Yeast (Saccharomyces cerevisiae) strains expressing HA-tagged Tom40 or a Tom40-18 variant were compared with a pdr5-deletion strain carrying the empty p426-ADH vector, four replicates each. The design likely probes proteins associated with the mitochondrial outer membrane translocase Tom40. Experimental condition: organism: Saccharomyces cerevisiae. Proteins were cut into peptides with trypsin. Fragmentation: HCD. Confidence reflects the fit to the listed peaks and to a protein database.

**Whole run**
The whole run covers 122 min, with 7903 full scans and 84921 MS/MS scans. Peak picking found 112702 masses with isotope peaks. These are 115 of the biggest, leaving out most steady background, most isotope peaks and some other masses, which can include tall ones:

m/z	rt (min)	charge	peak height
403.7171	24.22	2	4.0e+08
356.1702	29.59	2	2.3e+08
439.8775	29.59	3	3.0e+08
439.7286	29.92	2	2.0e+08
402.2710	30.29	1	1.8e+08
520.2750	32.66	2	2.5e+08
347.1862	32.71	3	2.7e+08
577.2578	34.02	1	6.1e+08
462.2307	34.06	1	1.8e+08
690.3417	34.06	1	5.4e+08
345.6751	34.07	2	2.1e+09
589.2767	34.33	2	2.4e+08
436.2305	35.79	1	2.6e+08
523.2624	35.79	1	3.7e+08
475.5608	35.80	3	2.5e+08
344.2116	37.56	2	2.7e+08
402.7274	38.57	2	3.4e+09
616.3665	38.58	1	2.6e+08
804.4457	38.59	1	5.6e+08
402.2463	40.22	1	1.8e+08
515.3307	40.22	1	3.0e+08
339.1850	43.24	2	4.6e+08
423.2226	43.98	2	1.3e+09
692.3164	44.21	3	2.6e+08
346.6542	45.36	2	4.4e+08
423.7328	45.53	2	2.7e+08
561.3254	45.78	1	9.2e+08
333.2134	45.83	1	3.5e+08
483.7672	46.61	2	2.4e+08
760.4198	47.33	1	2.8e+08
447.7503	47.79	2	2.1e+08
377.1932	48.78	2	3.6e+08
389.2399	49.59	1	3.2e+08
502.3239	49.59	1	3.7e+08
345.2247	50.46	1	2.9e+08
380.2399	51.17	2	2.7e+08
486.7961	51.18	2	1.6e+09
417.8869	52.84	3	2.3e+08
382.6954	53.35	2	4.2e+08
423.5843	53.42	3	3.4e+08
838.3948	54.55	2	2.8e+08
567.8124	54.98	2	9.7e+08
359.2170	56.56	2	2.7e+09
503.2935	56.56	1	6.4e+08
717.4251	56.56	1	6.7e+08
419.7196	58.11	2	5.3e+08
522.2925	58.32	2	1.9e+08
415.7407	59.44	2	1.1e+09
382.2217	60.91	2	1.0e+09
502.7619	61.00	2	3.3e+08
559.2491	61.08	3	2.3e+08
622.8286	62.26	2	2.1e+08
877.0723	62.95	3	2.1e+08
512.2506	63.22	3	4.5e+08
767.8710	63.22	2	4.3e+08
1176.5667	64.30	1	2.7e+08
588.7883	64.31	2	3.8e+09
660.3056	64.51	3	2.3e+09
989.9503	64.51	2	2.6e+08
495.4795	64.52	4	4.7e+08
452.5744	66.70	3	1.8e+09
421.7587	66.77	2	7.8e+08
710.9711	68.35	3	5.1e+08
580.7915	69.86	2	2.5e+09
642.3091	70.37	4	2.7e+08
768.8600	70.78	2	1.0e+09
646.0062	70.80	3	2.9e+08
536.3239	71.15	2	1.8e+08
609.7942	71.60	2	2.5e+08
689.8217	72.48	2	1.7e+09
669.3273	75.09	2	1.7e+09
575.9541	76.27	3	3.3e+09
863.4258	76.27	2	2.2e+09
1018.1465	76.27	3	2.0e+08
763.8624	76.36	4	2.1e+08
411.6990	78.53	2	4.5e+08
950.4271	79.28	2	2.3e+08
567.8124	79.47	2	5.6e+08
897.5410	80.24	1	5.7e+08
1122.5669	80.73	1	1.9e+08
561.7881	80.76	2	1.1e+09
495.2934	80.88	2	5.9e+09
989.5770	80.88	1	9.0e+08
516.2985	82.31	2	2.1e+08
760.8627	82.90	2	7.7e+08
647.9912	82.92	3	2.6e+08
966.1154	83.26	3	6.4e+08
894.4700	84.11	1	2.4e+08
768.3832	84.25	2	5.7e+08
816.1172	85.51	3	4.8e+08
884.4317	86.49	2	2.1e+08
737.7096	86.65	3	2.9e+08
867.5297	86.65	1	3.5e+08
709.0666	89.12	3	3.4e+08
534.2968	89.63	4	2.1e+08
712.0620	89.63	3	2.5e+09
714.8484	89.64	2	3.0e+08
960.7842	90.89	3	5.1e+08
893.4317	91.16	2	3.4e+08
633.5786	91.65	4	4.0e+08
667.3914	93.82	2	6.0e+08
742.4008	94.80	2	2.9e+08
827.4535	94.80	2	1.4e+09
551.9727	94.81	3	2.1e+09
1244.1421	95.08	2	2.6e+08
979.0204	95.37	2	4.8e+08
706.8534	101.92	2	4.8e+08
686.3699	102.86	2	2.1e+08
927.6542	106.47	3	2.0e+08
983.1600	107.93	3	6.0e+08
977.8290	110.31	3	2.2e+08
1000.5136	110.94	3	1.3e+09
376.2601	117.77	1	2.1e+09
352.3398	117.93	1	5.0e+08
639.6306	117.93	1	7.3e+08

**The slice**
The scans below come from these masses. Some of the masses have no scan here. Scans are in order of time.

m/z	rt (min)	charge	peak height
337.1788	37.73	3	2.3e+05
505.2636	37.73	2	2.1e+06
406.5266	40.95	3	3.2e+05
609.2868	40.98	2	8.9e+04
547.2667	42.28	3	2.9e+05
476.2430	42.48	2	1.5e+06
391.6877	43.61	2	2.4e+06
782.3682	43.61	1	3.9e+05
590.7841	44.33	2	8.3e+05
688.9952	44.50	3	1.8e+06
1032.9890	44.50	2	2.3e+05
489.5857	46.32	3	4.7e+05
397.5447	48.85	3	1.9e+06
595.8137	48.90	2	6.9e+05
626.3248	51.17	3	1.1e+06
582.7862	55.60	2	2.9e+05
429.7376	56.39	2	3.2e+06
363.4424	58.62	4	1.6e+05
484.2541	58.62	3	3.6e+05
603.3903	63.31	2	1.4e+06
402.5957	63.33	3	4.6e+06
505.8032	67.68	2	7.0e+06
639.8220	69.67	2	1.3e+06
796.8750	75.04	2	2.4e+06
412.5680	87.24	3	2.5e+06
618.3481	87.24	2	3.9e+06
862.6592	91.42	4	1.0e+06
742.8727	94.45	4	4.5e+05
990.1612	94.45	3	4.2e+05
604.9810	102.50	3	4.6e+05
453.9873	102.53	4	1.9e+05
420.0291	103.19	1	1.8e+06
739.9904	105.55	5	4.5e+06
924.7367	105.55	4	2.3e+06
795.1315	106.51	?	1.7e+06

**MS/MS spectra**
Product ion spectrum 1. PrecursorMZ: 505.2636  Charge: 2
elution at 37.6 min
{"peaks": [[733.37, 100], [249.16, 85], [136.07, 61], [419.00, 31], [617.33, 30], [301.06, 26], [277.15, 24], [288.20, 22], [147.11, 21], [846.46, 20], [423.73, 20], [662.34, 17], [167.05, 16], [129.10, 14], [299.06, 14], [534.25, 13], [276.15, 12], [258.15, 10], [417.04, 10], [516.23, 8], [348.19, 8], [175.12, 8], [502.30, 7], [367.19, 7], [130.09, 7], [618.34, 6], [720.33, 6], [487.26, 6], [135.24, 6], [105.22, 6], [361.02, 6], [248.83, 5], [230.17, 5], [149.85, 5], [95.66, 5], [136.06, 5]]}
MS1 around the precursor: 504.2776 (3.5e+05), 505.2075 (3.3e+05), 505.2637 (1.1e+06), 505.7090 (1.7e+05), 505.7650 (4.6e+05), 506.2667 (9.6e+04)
Annotated peaks:
147.11,y1 +K
276.15,y2 +E
534.25,y4 +EE
662.34,y5 +K
733.37,y6 +A
367.19,y6++
846.46,y7 +L
423.73,y7++
277.15,b2 +YL
348.19,b3 +A
129.10,y1-H2O
130.09,y1-NH3
258.15,y2-H2O
516.23,y4-H2O
249.16,a2
136.07,immonium Y
Sequence: YLAKEEEK
P(correct): 0.90

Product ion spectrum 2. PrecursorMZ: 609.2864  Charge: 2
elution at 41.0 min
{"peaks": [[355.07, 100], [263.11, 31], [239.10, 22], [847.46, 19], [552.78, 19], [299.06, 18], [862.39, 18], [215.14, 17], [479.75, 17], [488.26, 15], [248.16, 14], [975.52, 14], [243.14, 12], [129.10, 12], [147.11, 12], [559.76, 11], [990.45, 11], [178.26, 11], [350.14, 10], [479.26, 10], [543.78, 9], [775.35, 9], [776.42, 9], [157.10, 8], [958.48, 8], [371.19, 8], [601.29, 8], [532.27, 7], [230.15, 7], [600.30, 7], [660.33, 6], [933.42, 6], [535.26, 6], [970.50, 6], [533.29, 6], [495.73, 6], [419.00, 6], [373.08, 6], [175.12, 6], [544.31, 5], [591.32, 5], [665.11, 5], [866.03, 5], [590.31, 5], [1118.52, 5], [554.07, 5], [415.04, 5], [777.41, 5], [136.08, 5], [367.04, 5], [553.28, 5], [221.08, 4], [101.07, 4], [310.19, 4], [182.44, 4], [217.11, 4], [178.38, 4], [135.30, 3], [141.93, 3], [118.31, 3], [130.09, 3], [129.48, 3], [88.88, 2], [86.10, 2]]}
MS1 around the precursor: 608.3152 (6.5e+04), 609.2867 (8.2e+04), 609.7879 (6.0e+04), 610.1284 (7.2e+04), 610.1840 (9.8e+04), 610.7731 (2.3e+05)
Annotated peaks:
175.12,y1 +R
532.27,y4 +GYH
660.33,y5 +Q
775.35,y6 +D
862.39,y7 +S
933.42,y8 +A
990.45,y9 +G
495.73,y9++
1118.52,y11 +GA
559.76,y11++
157.10,b2 +VG
129.10,a2
600.30,prec-H2O++
101.07,immonium Q
136.08,immonium Y
Sequence: VGAGASDQGYHR
P(correct): 0.99
Another precursor seems to contribute: LEQADKDAVTK [z=2] - y1 147.11, b2 243.14, y2 248.16, b3 371.19, y5 533.29, y7 776.42, y8 847.46, b9 970.50, y9 975.52

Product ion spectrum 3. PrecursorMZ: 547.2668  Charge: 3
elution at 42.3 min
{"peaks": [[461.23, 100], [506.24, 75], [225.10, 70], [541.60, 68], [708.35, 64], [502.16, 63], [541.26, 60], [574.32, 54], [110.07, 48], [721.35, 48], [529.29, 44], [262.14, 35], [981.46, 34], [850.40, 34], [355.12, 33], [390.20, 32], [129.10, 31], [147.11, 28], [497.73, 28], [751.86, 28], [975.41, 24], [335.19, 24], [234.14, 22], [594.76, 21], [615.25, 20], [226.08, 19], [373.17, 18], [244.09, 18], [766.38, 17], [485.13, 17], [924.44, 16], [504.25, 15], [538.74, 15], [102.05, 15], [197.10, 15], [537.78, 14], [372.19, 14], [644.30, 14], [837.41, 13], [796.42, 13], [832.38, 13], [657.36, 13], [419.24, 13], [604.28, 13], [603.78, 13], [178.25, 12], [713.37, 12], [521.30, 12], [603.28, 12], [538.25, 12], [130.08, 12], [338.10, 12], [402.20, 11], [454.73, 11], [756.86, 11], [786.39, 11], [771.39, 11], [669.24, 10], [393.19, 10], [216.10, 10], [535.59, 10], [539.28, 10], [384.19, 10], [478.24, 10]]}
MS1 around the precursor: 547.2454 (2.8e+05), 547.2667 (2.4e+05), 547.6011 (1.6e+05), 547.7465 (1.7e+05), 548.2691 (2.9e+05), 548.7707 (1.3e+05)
Annotated peaks:
147.11,y1 +K
234.14,y2 +S
335.19,y3 +T
521.30,y5 +SV
766.38,y7 +C[+71.0371]A
837.41,y8 +A
924.44,y9 +S
981.46,y10 +G
603.28,y12++ +SH
708.35,y14++ +PI
751.86,y15++ +S
225.10,b2 +HS
402.20,b8++
129.10,y1-H2O
130.08,y1-NH3
574.32,y6-H2O
504.25,b5-H2O
393.19,b8-H2O++
594.76,b12-H2O++
644.30,b13-H2O++
197.10,a2
541.26,prec-H2O+++
541.60,prec-NH3+++
216.10,int. GSA
110.07,immonium H
603.78,y12++ isotope
Sequence: HSPISHGSAC[+71.0371]ASVTSK
P(correct): 0.90

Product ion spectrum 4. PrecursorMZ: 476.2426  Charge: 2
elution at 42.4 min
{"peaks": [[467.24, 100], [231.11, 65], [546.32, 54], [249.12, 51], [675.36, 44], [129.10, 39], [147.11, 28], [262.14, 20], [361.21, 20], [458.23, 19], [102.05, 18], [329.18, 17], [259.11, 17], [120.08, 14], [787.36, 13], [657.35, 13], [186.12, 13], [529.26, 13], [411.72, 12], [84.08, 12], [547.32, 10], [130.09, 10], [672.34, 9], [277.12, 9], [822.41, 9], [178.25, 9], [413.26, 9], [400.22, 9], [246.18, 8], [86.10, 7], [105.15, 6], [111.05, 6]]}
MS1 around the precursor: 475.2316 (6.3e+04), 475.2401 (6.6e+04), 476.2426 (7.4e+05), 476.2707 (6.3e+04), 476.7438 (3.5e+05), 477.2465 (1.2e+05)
Annotated peaks:
147.11,y1 +K
262.14,y2 +D
361.21,y3 +V
546.32,y5 +GK
675.36,y6 +E
411.72,y7++ +F
277.12,b2 +EF
129.10,y1-H2O
130.09,y1-NH3
657.35,y6-H2O
329.18,y6-H2O++
259.11,b2-H2O
672.34,b6-H2O
787.36,b7-H2O
102.05,a1
249.12,a2
467.24,prec-H2O++
186.12,int. GK
84.08,immonium K-NH3
120.08,immonium F
Sequence: EFEGKVDK
P(correct): 0.99

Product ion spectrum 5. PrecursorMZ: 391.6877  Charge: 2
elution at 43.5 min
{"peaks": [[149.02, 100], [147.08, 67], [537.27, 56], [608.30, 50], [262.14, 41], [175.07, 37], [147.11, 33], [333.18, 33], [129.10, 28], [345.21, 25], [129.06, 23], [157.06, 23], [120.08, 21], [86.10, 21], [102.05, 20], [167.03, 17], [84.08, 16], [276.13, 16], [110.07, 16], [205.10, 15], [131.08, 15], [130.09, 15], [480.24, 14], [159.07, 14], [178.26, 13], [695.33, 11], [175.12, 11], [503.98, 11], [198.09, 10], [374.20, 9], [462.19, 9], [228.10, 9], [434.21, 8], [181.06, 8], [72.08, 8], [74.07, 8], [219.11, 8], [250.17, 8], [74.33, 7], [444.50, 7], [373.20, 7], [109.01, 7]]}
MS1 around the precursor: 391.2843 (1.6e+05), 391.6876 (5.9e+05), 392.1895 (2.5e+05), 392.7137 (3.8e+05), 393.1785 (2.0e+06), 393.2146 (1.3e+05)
Annotated peaks:
147.11,y1 +K
262.14,y2 +D
333.18,y3 +A
480.24,y4 +F
537.27,y5 +G
608.30,y6 +A
695.33,y7 +S
175.07,b2 +SS
129.10,y1-H2O
130.09,y1-NH3
157.06,b2-H2O
228.10,b3-H2O
147.08,a2
129.06,int. AG
205.10,int. GF
276.13,int. AGF
84.08,immonium K-NH3
120.08,immonium F
Sequence: SSAGFADK
P(correct): 0.99

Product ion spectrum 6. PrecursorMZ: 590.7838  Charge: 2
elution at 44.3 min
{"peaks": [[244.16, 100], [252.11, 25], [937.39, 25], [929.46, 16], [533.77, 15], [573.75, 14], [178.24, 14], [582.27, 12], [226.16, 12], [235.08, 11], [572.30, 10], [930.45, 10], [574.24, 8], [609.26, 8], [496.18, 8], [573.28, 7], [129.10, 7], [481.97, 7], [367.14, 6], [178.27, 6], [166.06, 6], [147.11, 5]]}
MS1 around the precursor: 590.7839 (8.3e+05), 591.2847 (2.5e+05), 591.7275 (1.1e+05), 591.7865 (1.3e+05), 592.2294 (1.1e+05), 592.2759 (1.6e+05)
Annotated peaks:
147.11,y1 +K
244.16,y2 +P
572.30,y5 +VND
929.46,y8 +DEI
533.77,y9++ +H
252.11,b2 +NH
367.14,b3 +D
496.18,b4 +E
609.26,b5 +I
937.39,b8 +VND
129.10,y1-H2O
226.16,y2-H2O
235.08,b2-NH3
582.27,prec-NH3++
Sequence: NHDEIVNDPK
P(correct): 0.99

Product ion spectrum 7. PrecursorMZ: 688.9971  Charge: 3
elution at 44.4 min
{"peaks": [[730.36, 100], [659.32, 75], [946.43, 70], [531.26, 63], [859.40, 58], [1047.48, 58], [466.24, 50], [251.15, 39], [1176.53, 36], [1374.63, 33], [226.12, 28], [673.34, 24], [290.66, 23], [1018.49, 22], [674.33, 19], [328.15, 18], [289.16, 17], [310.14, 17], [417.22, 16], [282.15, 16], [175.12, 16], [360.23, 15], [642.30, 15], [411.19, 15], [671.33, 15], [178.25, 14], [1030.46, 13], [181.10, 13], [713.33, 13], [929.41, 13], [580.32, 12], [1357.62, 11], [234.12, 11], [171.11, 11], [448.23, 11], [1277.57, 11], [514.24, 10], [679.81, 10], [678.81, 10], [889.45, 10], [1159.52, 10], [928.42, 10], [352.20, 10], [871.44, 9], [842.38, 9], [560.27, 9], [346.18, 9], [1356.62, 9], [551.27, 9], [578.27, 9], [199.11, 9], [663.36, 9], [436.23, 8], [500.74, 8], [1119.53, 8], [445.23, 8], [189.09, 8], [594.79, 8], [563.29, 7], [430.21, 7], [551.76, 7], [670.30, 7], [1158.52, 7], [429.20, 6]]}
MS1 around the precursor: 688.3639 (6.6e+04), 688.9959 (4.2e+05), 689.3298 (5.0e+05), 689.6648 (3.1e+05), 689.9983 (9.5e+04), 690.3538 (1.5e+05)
Annotated peaks:
175.12,y1 +R
289.16,y2 +N
417.22,y3 +Q
531.26,y4 +N
659.32,y5 +Q
730.36,y6 +A
859.40,y7 +E
430.21,y7++
946.43,y8 +S
1047.48,y9 +T
1176.53,y10 +E
1277.57,y11 +T
1374.63,y12 +P
251.15,b2 +LH
352.20,b3 +T
466.24,b4 +N
563.29,b5 +P
282.15,b5++
346.18,b6++ +Q
889.45,b8 +PT
445.23,b8++
1018.49,b9 +E
1119.53,b10 +T
560.27,b10++
514.24,y4-NH3
642.30,y5-NH3
713.33,y6-NH3
842.38,y7-NH3
928.42,y8-H2O
929.41,y8-NH3
1030.46,y9-NH3
1158.52,y10-H2O
1356.62,y12-H2O
678.81,y12-H2O++
448.23,b4-H2O
673.34,b6-H2O
674.33,b6-NH3
871.44,b8-H2O
436.23,b8-H2O++
500.74,b9-H2O++
551.27,b10-H2O++
551.76,b10-NH3++
594.79,b11-H2O++
171.11,int. PT-CO
181.10,int. PT-H2O
189.09,int. TS
199.11,int. PT
226.12,int. PQ
310.14,int. PTE-H2O
328.15,int. PTE
429.20,int. PTET
1357.62,y12-H2O isotope
Sequence: LHTNPQPTETSEAQNQNR
P(correct): 0.99

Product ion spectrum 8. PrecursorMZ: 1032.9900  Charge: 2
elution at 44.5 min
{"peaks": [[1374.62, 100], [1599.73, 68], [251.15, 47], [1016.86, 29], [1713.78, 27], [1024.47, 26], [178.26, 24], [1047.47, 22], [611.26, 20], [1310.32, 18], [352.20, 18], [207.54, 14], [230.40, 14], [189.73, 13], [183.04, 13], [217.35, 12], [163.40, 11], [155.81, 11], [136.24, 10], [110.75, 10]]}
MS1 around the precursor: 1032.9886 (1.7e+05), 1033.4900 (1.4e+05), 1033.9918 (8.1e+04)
Same neutral mass as scan 7, in a different charge state and at about the same time. Recurring here: scan 7's b2, b3 and y12.
Annotated peaks:
1374.62,y12
1599.73,y14 +PQ
1713.78,y15 +N
251.15,b2 +LH
352.20,b3 +T
1024.47,prec-NH3++
Sequence: LHTNPQPTETSEAQNQNR
P(correct): 0.90

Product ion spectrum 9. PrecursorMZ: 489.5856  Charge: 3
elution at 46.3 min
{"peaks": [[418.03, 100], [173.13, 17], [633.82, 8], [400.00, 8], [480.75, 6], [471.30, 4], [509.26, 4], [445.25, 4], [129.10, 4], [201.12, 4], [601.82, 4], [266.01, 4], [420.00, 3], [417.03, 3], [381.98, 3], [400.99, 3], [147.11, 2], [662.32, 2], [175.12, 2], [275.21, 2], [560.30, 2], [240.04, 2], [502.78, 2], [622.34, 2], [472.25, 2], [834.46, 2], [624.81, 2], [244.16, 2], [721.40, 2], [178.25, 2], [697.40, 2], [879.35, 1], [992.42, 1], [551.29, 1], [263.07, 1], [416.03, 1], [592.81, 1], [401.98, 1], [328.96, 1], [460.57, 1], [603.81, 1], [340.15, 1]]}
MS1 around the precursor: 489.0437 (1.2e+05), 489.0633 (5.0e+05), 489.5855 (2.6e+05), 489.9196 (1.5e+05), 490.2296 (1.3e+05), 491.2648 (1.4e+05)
Annotated peaks:
147.11,y1 +K
275.21,y2 +K
697.40,y6
834.46,y7 +H
502.78,y9++ +GI
560.30,y10++ +D
633.82,y11++ +M[Oxidation]
460.57,y12+++ +I
201.12,b2 +SI
129.10,y1-H2O
551.29,y10-H2O++
601.82,y11-CH4SO++
624.81,y11-H2O++
173.13,a2
Sequence: SIM[Oxidation]DGIHDGHIKK
P(correct): 0.99

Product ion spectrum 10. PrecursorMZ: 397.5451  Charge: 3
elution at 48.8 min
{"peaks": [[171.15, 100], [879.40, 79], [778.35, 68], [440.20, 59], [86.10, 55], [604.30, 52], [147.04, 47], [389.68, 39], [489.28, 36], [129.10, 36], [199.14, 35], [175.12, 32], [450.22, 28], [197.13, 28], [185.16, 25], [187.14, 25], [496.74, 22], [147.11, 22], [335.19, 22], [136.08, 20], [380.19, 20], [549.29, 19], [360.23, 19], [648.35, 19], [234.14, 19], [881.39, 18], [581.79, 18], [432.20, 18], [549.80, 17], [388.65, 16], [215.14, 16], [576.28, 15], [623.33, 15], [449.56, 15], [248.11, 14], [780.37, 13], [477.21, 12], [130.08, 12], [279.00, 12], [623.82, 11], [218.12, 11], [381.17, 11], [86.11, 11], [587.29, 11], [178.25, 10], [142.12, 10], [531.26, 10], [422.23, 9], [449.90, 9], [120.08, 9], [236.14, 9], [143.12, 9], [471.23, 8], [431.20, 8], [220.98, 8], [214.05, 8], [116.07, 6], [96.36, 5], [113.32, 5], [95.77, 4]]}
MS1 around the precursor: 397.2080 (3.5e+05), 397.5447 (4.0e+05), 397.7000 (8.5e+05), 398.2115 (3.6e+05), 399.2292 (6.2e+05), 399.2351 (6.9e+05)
Annotated peaks:
175.12,y1 +R
360.23,y3 +GK
489.28,y4 +E
604.30,y5 +D
778.35,y6 +C[+71.0371]
389.68,y6++
879.40,y7 +T
440.20,y7++
496.74,y8++ +I
199.14,b2 +VV
236.14,y4-H2O++
431.20,y7-H2O++
171.15,a2
187.14,int. IT-CO
197.13,int. IT-H2O
215.14,int. IT
86.10,immonium L/I
Sequence: VVITC[+71.0371]DEGKR
P(correct): 0.90

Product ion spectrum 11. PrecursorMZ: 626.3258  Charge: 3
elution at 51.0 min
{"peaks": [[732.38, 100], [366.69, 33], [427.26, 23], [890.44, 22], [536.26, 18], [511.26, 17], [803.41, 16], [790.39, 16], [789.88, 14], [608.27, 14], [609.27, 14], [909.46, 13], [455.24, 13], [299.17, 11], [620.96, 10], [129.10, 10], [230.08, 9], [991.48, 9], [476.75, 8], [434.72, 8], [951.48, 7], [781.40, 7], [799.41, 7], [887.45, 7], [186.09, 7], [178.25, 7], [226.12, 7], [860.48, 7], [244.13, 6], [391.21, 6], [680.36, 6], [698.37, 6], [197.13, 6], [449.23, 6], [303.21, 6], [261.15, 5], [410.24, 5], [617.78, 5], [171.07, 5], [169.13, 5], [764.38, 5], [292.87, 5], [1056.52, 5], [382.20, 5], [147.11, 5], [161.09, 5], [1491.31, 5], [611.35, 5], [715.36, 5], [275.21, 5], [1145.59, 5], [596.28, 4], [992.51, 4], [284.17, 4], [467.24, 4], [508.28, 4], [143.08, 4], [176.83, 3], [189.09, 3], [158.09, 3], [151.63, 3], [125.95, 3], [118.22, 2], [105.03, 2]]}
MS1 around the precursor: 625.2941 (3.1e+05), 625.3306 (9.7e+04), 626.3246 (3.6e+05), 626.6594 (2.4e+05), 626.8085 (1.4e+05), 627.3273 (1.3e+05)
Annotated peaks:
147.11,y1 +K
261.15,y2 +N
449.23,y4 +ST
536.26,y5 +S
732.38,y7 +PV
366.69,y7++
803.41,y8 +A
890.44,y9 +S
991.48,y10 +T
427.26,b4
611.35,b6 +PS
698.37,b7 +S
799.41,b8 +T
129.10,y1-H2O
244.13,y2-NH3
715.36,y7-NH3
226.12,b2-NH3
410.24,b4-NH3
680.36,b7-H2O
781.40,b8-H2O
391.21,b8-H2O++
434.72,b9-H2O++
1056.52,b11-H2O
158.09,int. NA-CO
161.09,int. ST-CO
169.13,int. PV-CO
171.07,int. ST-H2O
186.09,int. NA
189.09,int. ST
197.13,int. PV
299.17,int. NAL
Sequence: KNALPSSTSTSAPVSSTNK
P(correct): 0.99

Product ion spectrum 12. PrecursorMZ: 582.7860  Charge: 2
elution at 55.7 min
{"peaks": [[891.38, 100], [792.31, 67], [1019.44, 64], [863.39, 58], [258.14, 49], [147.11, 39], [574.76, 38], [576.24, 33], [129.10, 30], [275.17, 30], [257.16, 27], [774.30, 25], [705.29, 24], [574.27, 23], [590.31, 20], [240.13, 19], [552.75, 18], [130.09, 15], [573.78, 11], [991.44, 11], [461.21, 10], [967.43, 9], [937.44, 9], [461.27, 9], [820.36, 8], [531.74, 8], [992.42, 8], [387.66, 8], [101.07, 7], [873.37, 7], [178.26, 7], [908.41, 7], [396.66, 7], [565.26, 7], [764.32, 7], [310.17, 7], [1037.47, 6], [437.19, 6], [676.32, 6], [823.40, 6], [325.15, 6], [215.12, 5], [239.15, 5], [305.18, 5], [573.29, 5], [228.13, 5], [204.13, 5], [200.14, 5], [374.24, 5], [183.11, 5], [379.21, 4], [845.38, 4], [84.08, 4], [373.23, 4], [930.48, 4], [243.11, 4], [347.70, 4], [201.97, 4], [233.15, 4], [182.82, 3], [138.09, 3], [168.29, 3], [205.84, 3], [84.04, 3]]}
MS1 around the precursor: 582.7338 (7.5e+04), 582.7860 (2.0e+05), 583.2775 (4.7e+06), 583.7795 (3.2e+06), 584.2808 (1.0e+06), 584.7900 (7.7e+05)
Annotated peaks:
147.11,y1 +K
204.13,y2 +G
305.18,y3 +T
676.32,y6 +NQE
823.40,y7 +F
937.44,y8 +N
228.13,b2 +QV
129.10,y1-H2O
130.09,y1-NH3
325.15,b3-NH3
101.07,a1
200.14,a2
573.78,prec-H2O++
574.27,prec-NH3++
84.04,immonium E-H2O
84.08,immonium K-NH3
Sequence: QVNFNQETGK
P(correct): 0.90

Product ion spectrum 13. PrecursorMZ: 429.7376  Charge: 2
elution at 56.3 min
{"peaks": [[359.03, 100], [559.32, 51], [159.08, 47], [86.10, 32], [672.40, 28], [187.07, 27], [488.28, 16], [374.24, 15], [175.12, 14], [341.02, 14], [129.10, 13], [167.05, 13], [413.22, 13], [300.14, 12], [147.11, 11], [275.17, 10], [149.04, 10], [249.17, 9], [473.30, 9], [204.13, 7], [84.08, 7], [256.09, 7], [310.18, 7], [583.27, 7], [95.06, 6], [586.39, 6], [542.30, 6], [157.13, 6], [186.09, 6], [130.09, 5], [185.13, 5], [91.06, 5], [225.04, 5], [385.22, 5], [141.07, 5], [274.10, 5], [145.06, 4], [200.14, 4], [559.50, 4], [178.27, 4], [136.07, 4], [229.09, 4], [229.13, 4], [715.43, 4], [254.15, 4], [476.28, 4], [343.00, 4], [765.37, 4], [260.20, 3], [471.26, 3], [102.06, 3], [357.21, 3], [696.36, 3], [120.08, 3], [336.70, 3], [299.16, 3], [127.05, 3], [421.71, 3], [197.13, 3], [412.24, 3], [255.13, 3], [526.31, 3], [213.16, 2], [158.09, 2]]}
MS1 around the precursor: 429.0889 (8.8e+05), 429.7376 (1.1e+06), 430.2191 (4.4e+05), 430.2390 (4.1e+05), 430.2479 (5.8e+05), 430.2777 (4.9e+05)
Annotated peaks:
147.11,y1 +K
260.20,y2 +I
374.24,y3 +N
488.28,y4 +N
559.32,y5 +A
672.40,y6 +L
336.70,y6++
187.07,b2 +DA
129.10,y1-H2O
130.09,y1-NH3
357.21,y3-NH3
471.26,y4-NH3
159.08,a2
84.08,immonium K-NH3
86.10,immonium L/I
Sequence: DALANNIK
P(correct): 0.99
Another precursor seems to contribute: GSELVVAGK [z=2] - b2 145.06, y2 204.13, b3 274.10, y3 275.17, y5 473.30, y6 586.39, y7 715.43

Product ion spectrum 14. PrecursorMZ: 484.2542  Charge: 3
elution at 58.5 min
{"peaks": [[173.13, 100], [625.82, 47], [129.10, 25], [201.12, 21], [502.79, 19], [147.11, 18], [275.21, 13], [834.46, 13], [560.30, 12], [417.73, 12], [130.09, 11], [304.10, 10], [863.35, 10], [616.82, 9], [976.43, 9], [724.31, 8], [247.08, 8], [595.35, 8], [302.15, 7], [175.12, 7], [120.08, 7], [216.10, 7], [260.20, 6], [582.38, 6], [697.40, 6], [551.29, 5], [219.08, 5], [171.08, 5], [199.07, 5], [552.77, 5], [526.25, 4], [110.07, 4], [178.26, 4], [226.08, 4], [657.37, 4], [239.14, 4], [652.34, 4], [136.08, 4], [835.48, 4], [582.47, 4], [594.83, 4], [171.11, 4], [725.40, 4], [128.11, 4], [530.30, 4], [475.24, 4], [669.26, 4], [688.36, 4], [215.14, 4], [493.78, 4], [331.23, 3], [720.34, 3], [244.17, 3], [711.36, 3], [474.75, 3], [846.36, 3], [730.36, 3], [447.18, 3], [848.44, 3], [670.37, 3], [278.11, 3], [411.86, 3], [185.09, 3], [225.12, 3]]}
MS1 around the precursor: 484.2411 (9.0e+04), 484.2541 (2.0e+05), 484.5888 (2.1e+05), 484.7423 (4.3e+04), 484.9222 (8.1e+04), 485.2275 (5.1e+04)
Compared with scan 9, this peptide measures about 15.99 Da lighter. The peaks in common include scan 9's b2, y1, y2, y6, y7, y9++ and y10++. Moved by the same mass, divided by the ion's charge: scan 9's y11++ to 625.82.
Annotated peaks:
147.11,y1 +K
275.21,y2 +K
582.38,y5 +GHI
697.40,y6 +D
834.46,y7 +H
417.73,y7++
502.79,y9++ +GI
560.30,y10++ +D
625.82,y11++ +M
201.12,b2 +SI
129.10,y1-H2O
130.09,y1-NH3
493.78,y9-H2O++
551.29,y10-H2O++
616.82,y11-H2O++
173.13,a2
171.11,int. GI
219.08,int. MD-CO
247.08,int. MD
304.10,int. MDG
110.07,immonium H
Sequence: SIMDGIHDGHIKK
P(correct): 0.99

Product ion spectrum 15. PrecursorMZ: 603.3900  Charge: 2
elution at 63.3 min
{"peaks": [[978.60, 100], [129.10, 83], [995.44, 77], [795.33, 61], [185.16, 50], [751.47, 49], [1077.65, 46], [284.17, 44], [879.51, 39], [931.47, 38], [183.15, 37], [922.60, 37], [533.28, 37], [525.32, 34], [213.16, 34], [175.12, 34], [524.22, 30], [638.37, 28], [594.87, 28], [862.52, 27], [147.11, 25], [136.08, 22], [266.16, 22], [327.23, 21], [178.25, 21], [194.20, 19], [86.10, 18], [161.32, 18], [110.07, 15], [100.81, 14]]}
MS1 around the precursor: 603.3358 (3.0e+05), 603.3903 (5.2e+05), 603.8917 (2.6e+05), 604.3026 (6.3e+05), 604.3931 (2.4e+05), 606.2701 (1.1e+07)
Annotated peaks:
147.11,y1 +K
284.17,y2 +H
525.32,y4 +LQ
751.47,y6 +LI
978.60,y8 +VQ
327.23,b3 +KVV
922.60,b8
129.10,y1-H2O
266.16,y2-H2O
862.52,y7-NH3
594.87,prec-NH3++
86.10,immonium L/I
110.07,immonium H
Sequence: KVVQLILQHK
P(correct): 0.99

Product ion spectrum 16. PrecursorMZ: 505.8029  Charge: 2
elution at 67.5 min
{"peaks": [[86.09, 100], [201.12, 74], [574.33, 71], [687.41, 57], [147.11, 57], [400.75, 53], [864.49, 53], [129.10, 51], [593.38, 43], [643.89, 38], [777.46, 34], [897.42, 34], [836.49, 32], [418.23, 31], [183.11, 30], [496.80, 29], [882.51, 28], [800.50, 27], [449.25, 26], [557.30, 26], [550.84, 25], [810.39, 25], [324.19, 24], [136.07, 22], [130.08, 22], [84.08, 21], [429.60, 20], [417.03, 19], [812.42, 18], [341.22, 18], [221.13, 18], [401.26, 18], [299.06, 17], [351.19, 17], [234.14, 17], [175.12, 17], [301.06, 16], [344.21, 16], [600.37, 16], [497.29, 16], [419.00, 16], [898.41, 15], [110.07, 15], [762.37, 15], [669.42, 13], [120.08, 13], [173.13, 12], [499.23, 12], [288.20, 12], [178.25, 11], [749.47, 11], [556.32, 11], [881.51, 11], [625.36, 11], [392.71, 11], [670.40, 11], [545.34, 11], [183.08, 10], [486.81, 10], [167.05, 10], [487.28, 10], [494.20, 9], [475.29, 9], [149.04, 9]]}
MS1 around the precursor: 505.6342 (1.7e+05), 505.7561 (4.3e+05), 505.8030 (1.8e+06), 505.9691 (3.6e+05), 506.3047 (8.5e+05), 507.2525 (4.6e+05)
Annotated peaks:
147.11,y1 +K
234.14,y2 +S
418.23,y4 +PS
574.33,y5 +R
687.41,y6 +I
344.21,y6++
800.50,y7 +L
400.75,y7++
324.19,b3 +[Gln->pyro-Glu]-QVL
593.38,b5 +IR
777.46,b7 +PS
864.49,b8 +S
129.10,y1-H2O
130.08,y1-NH3
556.32,y5-H2O
557.30,y5-NH3
669.42,y6-H2O
183.11,a2
496.80,prec-H2O++
497.29,prec-NH3++
84.08,immonium K-NH3
86.09,immonium L/I
Sequence: [Gln->pyro-Glu]-QVLIRPSSK
P(correct): 0.50
Alternative assignments: [Gln->pyro-Glu]-QVLLRPSSK (0.50)
Leucine and isoleucine cannot be told apart here.

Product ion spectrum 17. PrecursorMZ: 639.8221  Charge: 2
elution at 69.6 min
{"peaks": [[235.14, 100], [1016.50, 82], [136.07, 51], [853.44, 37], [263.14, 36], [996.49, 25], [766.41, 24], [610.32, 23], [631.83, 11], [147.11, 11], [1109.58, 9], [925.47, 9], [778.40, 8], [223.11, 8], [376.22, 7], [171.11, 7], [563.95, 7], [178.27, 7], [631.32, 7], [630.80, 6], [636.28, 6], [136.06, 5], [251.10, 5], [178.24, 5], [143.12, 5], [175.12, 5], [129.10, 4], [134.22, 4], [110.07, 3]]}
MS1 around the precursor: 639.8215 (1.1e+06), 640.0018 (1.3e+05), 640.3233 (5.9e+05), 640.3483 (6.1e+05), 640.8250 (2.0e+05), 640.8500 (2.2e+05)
Annotated peaks:
147.11,y1 +K
376.22,y4 +SAA
610.32,y6 +AY
766.41,y8 +GV
853.44,y9 +S
1016.50,y10 +Y
263.14,b2 +YV
129.10,y1-H2O
235.14,a2
631.32,prec-NH3++
171.11,int. VA
136.07,immonium Y
Sequence: YVYSGVAYSAAK
P(correct): 0.99

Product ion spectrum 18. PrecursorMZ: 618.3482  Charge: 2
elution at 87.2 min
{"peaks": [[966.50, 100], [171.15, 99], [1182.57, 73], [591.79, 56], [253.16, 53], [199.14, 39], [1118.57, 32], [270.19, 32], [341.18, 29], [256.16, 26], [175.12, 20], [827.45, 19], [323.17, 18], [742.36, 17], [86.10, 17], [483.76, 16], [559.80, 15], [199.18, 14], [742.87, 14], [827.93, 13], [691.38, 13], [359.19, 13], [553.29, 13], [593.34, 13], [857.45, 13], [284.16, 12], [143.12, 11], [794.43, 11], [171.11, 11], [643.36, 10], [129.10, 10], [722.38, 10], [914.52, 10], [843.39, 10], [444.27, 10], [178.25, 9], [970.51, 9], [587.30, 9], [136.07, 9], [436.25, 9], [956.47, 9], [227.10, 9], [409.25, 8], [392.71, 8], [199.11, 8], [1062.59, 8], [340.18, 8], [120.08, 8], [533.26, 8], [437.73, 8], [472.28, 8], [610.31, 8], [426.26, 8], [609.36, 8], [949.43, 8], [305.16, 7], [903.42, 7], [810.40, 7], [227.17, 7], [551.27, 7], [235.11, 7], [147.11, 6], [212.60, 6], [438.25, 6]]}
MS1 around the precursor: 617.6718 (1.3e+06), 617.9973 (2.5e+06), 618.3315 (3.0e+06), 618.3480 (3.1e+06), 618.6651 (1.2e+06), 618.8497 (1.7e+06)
Annotated peaks:
175.12,y1 +R
593.34,y5
722.38,y6 +E
966.50,y8 +PF
483.76,y8++
270.19,b2 +LR
914.52,b8
305.16,y2-NH3
553.29,y9-NH3++
253.16,b2-NH3
86.10,immonium L/I
120.08,immonium F
Sequence: LRPFEIASFR
P(correct): 0.99

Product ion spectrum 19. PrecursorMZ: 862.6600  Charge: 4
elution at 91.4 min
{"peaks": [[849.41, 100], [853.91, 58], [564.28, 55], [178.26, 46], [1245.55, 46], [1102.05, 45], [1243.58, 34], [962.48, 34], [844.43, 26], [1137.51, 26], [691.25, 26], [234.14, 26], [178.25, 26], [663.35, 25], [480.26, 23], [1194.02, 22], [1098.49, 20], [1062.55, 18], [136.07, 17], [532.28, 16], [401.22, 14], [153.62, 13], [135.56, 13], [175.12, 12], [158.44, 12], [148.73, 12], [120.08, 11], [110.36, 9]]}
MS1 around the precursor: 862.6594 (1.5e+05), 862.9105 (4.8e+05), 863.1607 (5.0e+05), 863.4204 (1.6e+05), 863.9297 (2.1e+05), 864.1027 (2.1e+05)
Annotated peaks:
175.12,y1 +R
401.22,y3 +PE
564.28,y4 +Y
663.35,y5 +V
849.41,y7 +GE
962.48,y8 +L
1102.05,y19++
480.26,b5
1245.55,b12
1137.51,b21++
1194.02,b22++ +I
1243.58,b23++ +V
1098.49,b11-H2O
120.08,immonium F
136.07,immonium Y
Sequence: VSHGVFEGSSEEPAALM[Oxidation]NHDYIVLGEVYPER
P(correct): 0.90

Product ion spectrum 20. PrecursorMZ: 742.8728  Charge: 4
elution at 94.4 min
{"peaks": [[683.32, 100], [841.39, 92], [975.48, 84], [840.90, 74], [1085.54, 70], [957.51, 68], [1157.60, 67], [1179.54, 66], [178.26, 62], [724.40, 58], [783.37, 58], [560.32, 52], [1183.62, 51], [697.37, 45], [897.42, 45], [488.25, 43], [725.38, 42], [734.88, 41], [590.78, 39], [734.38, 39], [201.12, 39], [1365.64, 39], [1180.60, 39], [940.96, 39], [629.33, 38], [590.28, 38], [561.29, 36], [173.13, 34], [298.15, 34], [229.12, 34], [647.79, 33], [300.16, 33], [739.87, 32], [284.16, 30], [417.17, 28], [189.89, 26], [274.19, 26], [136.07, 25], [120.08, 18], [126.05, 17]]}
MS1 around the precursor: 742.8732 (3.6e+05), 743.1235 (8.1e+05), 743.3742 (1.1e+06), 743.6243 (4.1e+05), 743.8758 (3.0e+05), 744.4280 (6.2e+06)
Annotated peaks:
560.32,y5
697.37,y6 +H
975.48,y8 +DY
1179.54,y10 +GF
590.28,y10++
647.79,y11++ +D
1365.64,y12 +A
683.32,y12++
783.37,y14++ +SL
840.90,y15++ +D
897.42,y16++ +I
488.25,b10++
957.51,b10-H2O
1157.60,b12-H2O
173.13,int. LS-CO
201.12,int. LS
229.12,int. ID
120.08,immonium F
136.07,immonium Y
590.78,y10++ isotope
Sequence: KTLSNATSATISIDSLADGFDYHASINR
P(correct): 0.90

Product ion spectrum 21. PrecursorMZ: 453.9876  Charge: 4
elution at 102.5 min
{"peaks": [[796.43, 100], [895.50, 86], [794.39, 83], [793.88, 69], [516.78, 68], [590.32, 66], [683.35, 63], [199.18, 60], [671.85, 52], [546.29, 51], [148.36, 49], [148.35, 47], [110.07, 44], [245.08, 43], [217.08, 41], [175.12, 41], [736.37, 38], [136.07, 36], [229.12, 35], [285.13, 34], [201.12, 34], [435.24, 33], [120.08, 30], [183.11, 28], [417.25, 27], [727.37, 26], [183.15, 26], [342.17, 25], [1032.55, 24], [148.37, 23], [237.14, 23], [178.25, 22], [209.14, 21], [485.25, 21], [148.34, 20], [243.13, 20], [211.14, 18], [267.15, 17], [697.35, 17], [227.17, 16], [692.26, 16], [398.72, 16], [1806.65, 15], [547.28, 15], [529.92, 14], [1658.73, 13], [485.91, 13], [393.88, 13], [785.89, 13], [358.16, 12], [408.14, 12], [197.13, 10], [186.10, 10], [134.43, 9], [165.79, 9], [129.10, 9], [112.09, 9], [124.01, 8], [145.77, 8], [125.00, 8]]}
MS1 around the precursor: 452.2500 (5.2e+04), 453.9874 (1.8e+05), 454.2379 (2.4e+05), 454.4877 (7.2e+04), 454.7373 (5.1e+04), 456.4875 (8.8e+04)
Annotated peaks:
175.12,y1 +R
417.25,y3 +LE
546.29,y4 +E
683.35,y5 +H
342.17,y5++
796.43,y6 +L
398.72,y6++
895.50,y7 +V
1032.55,y8 +H
516.78,y8++
590.32,y9++ +F
393.88,y9+++
671.85,y10++ +Y
736.37,y11++ +E
793.88,y12++ +D
227.17,b2 +IL
727.37,y11-H2O++
199.18,a2
201.12,int. LD-CO
209.14,int. HV-CO
217.08,int. DE-CO
229.12,int. LD
237.14,int. HV
243.13,int. EL
245.08,int. DE
285.13,int. FH
408.14,int. DEY
110.07,immonium H
112.09,immonium R-NH3
120.08,immonium F
136.07,immonium Y
794.39,y12++ isotope
Sequence: ILDEYFHVLHELER
P(correct): 0.99

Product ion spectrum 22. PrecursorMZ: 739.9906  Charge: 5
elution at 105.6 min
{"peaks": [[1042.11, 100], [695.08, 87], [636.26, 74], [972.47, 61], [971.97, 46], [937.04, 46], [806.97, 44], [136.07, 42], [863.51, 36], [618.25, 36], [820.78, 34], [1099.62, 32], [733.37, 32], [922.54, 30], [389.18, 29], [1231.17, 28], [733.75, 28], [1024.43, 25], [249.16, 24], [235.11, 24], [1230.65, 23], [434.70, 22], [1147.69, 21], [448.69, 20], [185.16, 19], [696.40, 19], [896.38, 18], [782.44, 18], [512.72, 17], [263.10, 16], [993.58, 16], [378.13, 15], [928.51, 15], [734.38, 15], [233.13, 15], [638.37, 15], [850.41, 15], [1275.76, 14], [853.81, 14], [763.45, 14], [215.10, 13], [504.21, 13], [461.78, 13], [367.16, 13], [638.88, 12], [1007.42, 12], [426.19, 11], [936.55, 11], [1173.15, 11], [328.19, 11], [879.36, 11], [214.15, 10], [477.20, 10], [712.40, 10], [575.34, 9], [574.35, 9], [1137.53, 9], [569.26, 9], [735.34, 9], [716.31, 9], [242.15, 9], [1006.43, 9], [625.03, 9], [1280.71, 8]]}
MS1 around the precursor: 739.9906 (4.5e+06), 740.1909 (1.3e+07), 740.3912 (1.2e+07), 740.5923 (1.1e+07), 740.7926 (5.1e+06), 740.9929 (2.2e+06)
Annotated peaks:
575.34,y5
712.40,y6 +H
922.54,y8 +PL
461.78,y8++
1147.69,y10 +PK
574.35,y10++
1275.76,y12 +GA
638.37,y12++
763.45,y14++ +HL
806.97,y15++ +S
863.51,y16++ +I
937.04,y17++ +F
625.03,y17+++
993.58,y18++ +L
1042.11,y19++ +P
695.08,y19+++
1099.62,y20++ +D
1173.15,y21++ +F
782.44,y21+++
1230.65,y22++ +D
820.78,y22+++
853.81,y23+++ +V
636.26,b5
896.38,b7 +PY
1024.43,b8 +Q
1137.53,b9 +L
504.21,b4-H2O
618.25,b5-H2O
879.36,b7-NH3
1006.43,b8-H2O
1007.42,b8-NH3
214.15,int. QL-CO
215.10,int. VD
235.11,int. DF-CO
242.15,int. QL
263.10,int. DF
328.19,int. LVD
378.13,int. DFD
389.18,int. PYQ
477.20,int. VDFD
136.07,immonium Y
Sequence: QEYTNPYQLVDFDPLFISHLGAPKPLHVSLTR
P(correct): 0.99

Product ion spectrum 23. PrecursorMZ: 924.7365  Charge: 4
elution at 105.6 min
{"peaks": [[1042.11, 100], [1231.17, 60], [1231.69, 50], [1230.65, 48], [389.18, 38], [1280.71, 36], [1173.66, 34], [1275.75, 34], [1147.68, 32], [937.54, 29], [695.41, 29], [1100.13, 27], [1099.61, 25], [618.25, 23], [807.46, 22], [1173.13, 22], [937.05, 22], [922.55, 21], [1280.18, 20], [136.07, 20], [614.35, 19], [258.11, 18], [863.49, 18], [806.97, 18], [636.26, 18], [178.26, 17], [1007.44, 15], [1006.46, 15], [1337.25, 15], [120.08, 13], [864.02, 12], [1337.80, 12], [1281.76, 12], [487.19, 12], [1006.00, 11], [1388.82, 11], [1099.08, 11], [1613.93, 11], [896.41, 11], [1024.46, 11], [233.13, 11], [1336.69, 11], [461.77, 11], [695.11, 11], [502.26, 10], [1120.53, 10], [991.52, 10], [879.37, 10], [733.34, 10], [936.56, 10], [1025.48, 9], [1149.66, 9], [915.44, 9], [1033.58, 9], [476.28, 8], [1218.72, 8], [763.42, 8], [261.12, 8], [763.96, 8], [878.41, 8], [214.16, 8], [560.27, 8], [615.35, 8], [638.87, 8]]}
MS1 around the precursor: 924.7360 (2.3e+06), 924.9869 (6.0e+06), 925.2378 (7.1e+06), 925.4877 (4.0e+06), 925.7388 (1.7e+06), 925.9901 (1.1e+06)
Same neutral mass as scan 22, at another charge and at about the same time. Shared peaks include scan 22's y12, y15++, y16++, y17++, y19++, y20++, y21++ and y22++.
Annotated peaks:
476.28,y4
922.55,y8
461.77,y8++
1147.68,y10 +PK
1218.72,y11 +A
1275.75,y12 +G
1388.82,y13 +L
806.97,y15++ +SH
863.49,y16++ +I
937.05,y17++ +F
1042.11,y19++ +PL
1099.61,y20++ +D
1173.13,y21++ +F
1230.65,y22++ +D
1280.18,y23++ +V
258.11,b2 +QE
636.26,b5 +YTN
1033.58,y19-NH3++
618.25,b5-H2O
879.37,b7-NH3
502.26,int. PYQL
120.08,immonium F
136.07,immonium Y
937.54,y17++ isotope
Sequence: QEYTNPYQLVDFDPLFISHLGAPKPLHVSLTR
P(correct): 0.90

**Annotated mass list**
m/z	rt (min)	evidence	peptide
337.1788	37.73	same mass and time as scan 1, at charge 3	YLAKEEEK
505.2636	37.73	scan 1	YLAKEEEK
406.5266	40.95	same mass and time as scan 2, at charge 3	VGAGASDQGYHR
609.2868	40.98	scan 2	VGAGASDQGYHR
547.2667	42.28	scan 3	HSPISHGSAC[+71.0371]ASVTSK
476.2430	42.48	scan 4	EFEGKVDK
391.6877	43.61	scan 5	SSAGFADK
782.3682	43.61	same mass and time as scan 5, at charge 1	SSAGFADK
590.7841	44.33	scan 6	NHDEIVNDPK
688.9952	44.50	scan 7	LHTNPQPTETSEAQNQNR
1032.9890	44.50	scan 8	LHTNPQPTETSEAQNQNR
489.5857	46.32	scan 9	SIM[Oxidation]DGIHDGHIKK
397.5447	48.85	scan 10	VVITC[+71.0371]DEGKR
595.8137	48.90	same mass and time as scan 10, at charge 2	VVITC[+71.0371]DEGKR
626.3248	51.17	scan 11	KNALPSSTSTSAPVSSTNK
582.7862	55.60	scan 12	QVNFNQETGK
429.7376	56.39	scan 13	DALANNIK
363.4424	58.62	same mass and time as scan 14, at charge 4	SIMDGIHDGHIKK
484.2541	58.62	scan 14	SIMDGIHDGHIKK
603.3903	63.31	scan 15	KVVQLILQHK
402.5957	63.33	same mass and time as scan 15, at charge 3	KVVQLILQHK
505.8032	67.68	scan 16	[Gln->pyro-Glu]-QVLIRPSSK (I or L uncertain)
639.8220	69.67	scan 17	YVYSGVAYSAAK
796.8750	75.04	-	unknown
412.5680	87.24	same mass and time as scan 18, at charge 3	LRPFEIASFR
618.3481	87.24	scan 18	LRPFEIASFR
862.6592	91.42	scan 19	VSHGVFEGSSEEPAALM[Oxidation]NHDYIVLGEVYPER
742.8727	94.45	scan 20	KTLSNATSATISIDSLADGFDYHASINR
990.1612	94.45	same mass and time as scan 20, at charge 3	KTLSNATSATISIDSLADGFDYHASINR
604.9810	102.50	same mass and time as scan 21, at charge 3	ILDEYFHVLHELER
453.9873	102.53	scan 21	ILDEYFHVLHELER
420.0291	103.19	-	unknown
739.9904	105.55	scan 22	QEYTNPYQLVDFDPLFISHLGAPKPLHVSLTR
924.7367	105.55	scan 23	QEYTNPYQLVDFDPLFISHLGAPKPLHVSLTR
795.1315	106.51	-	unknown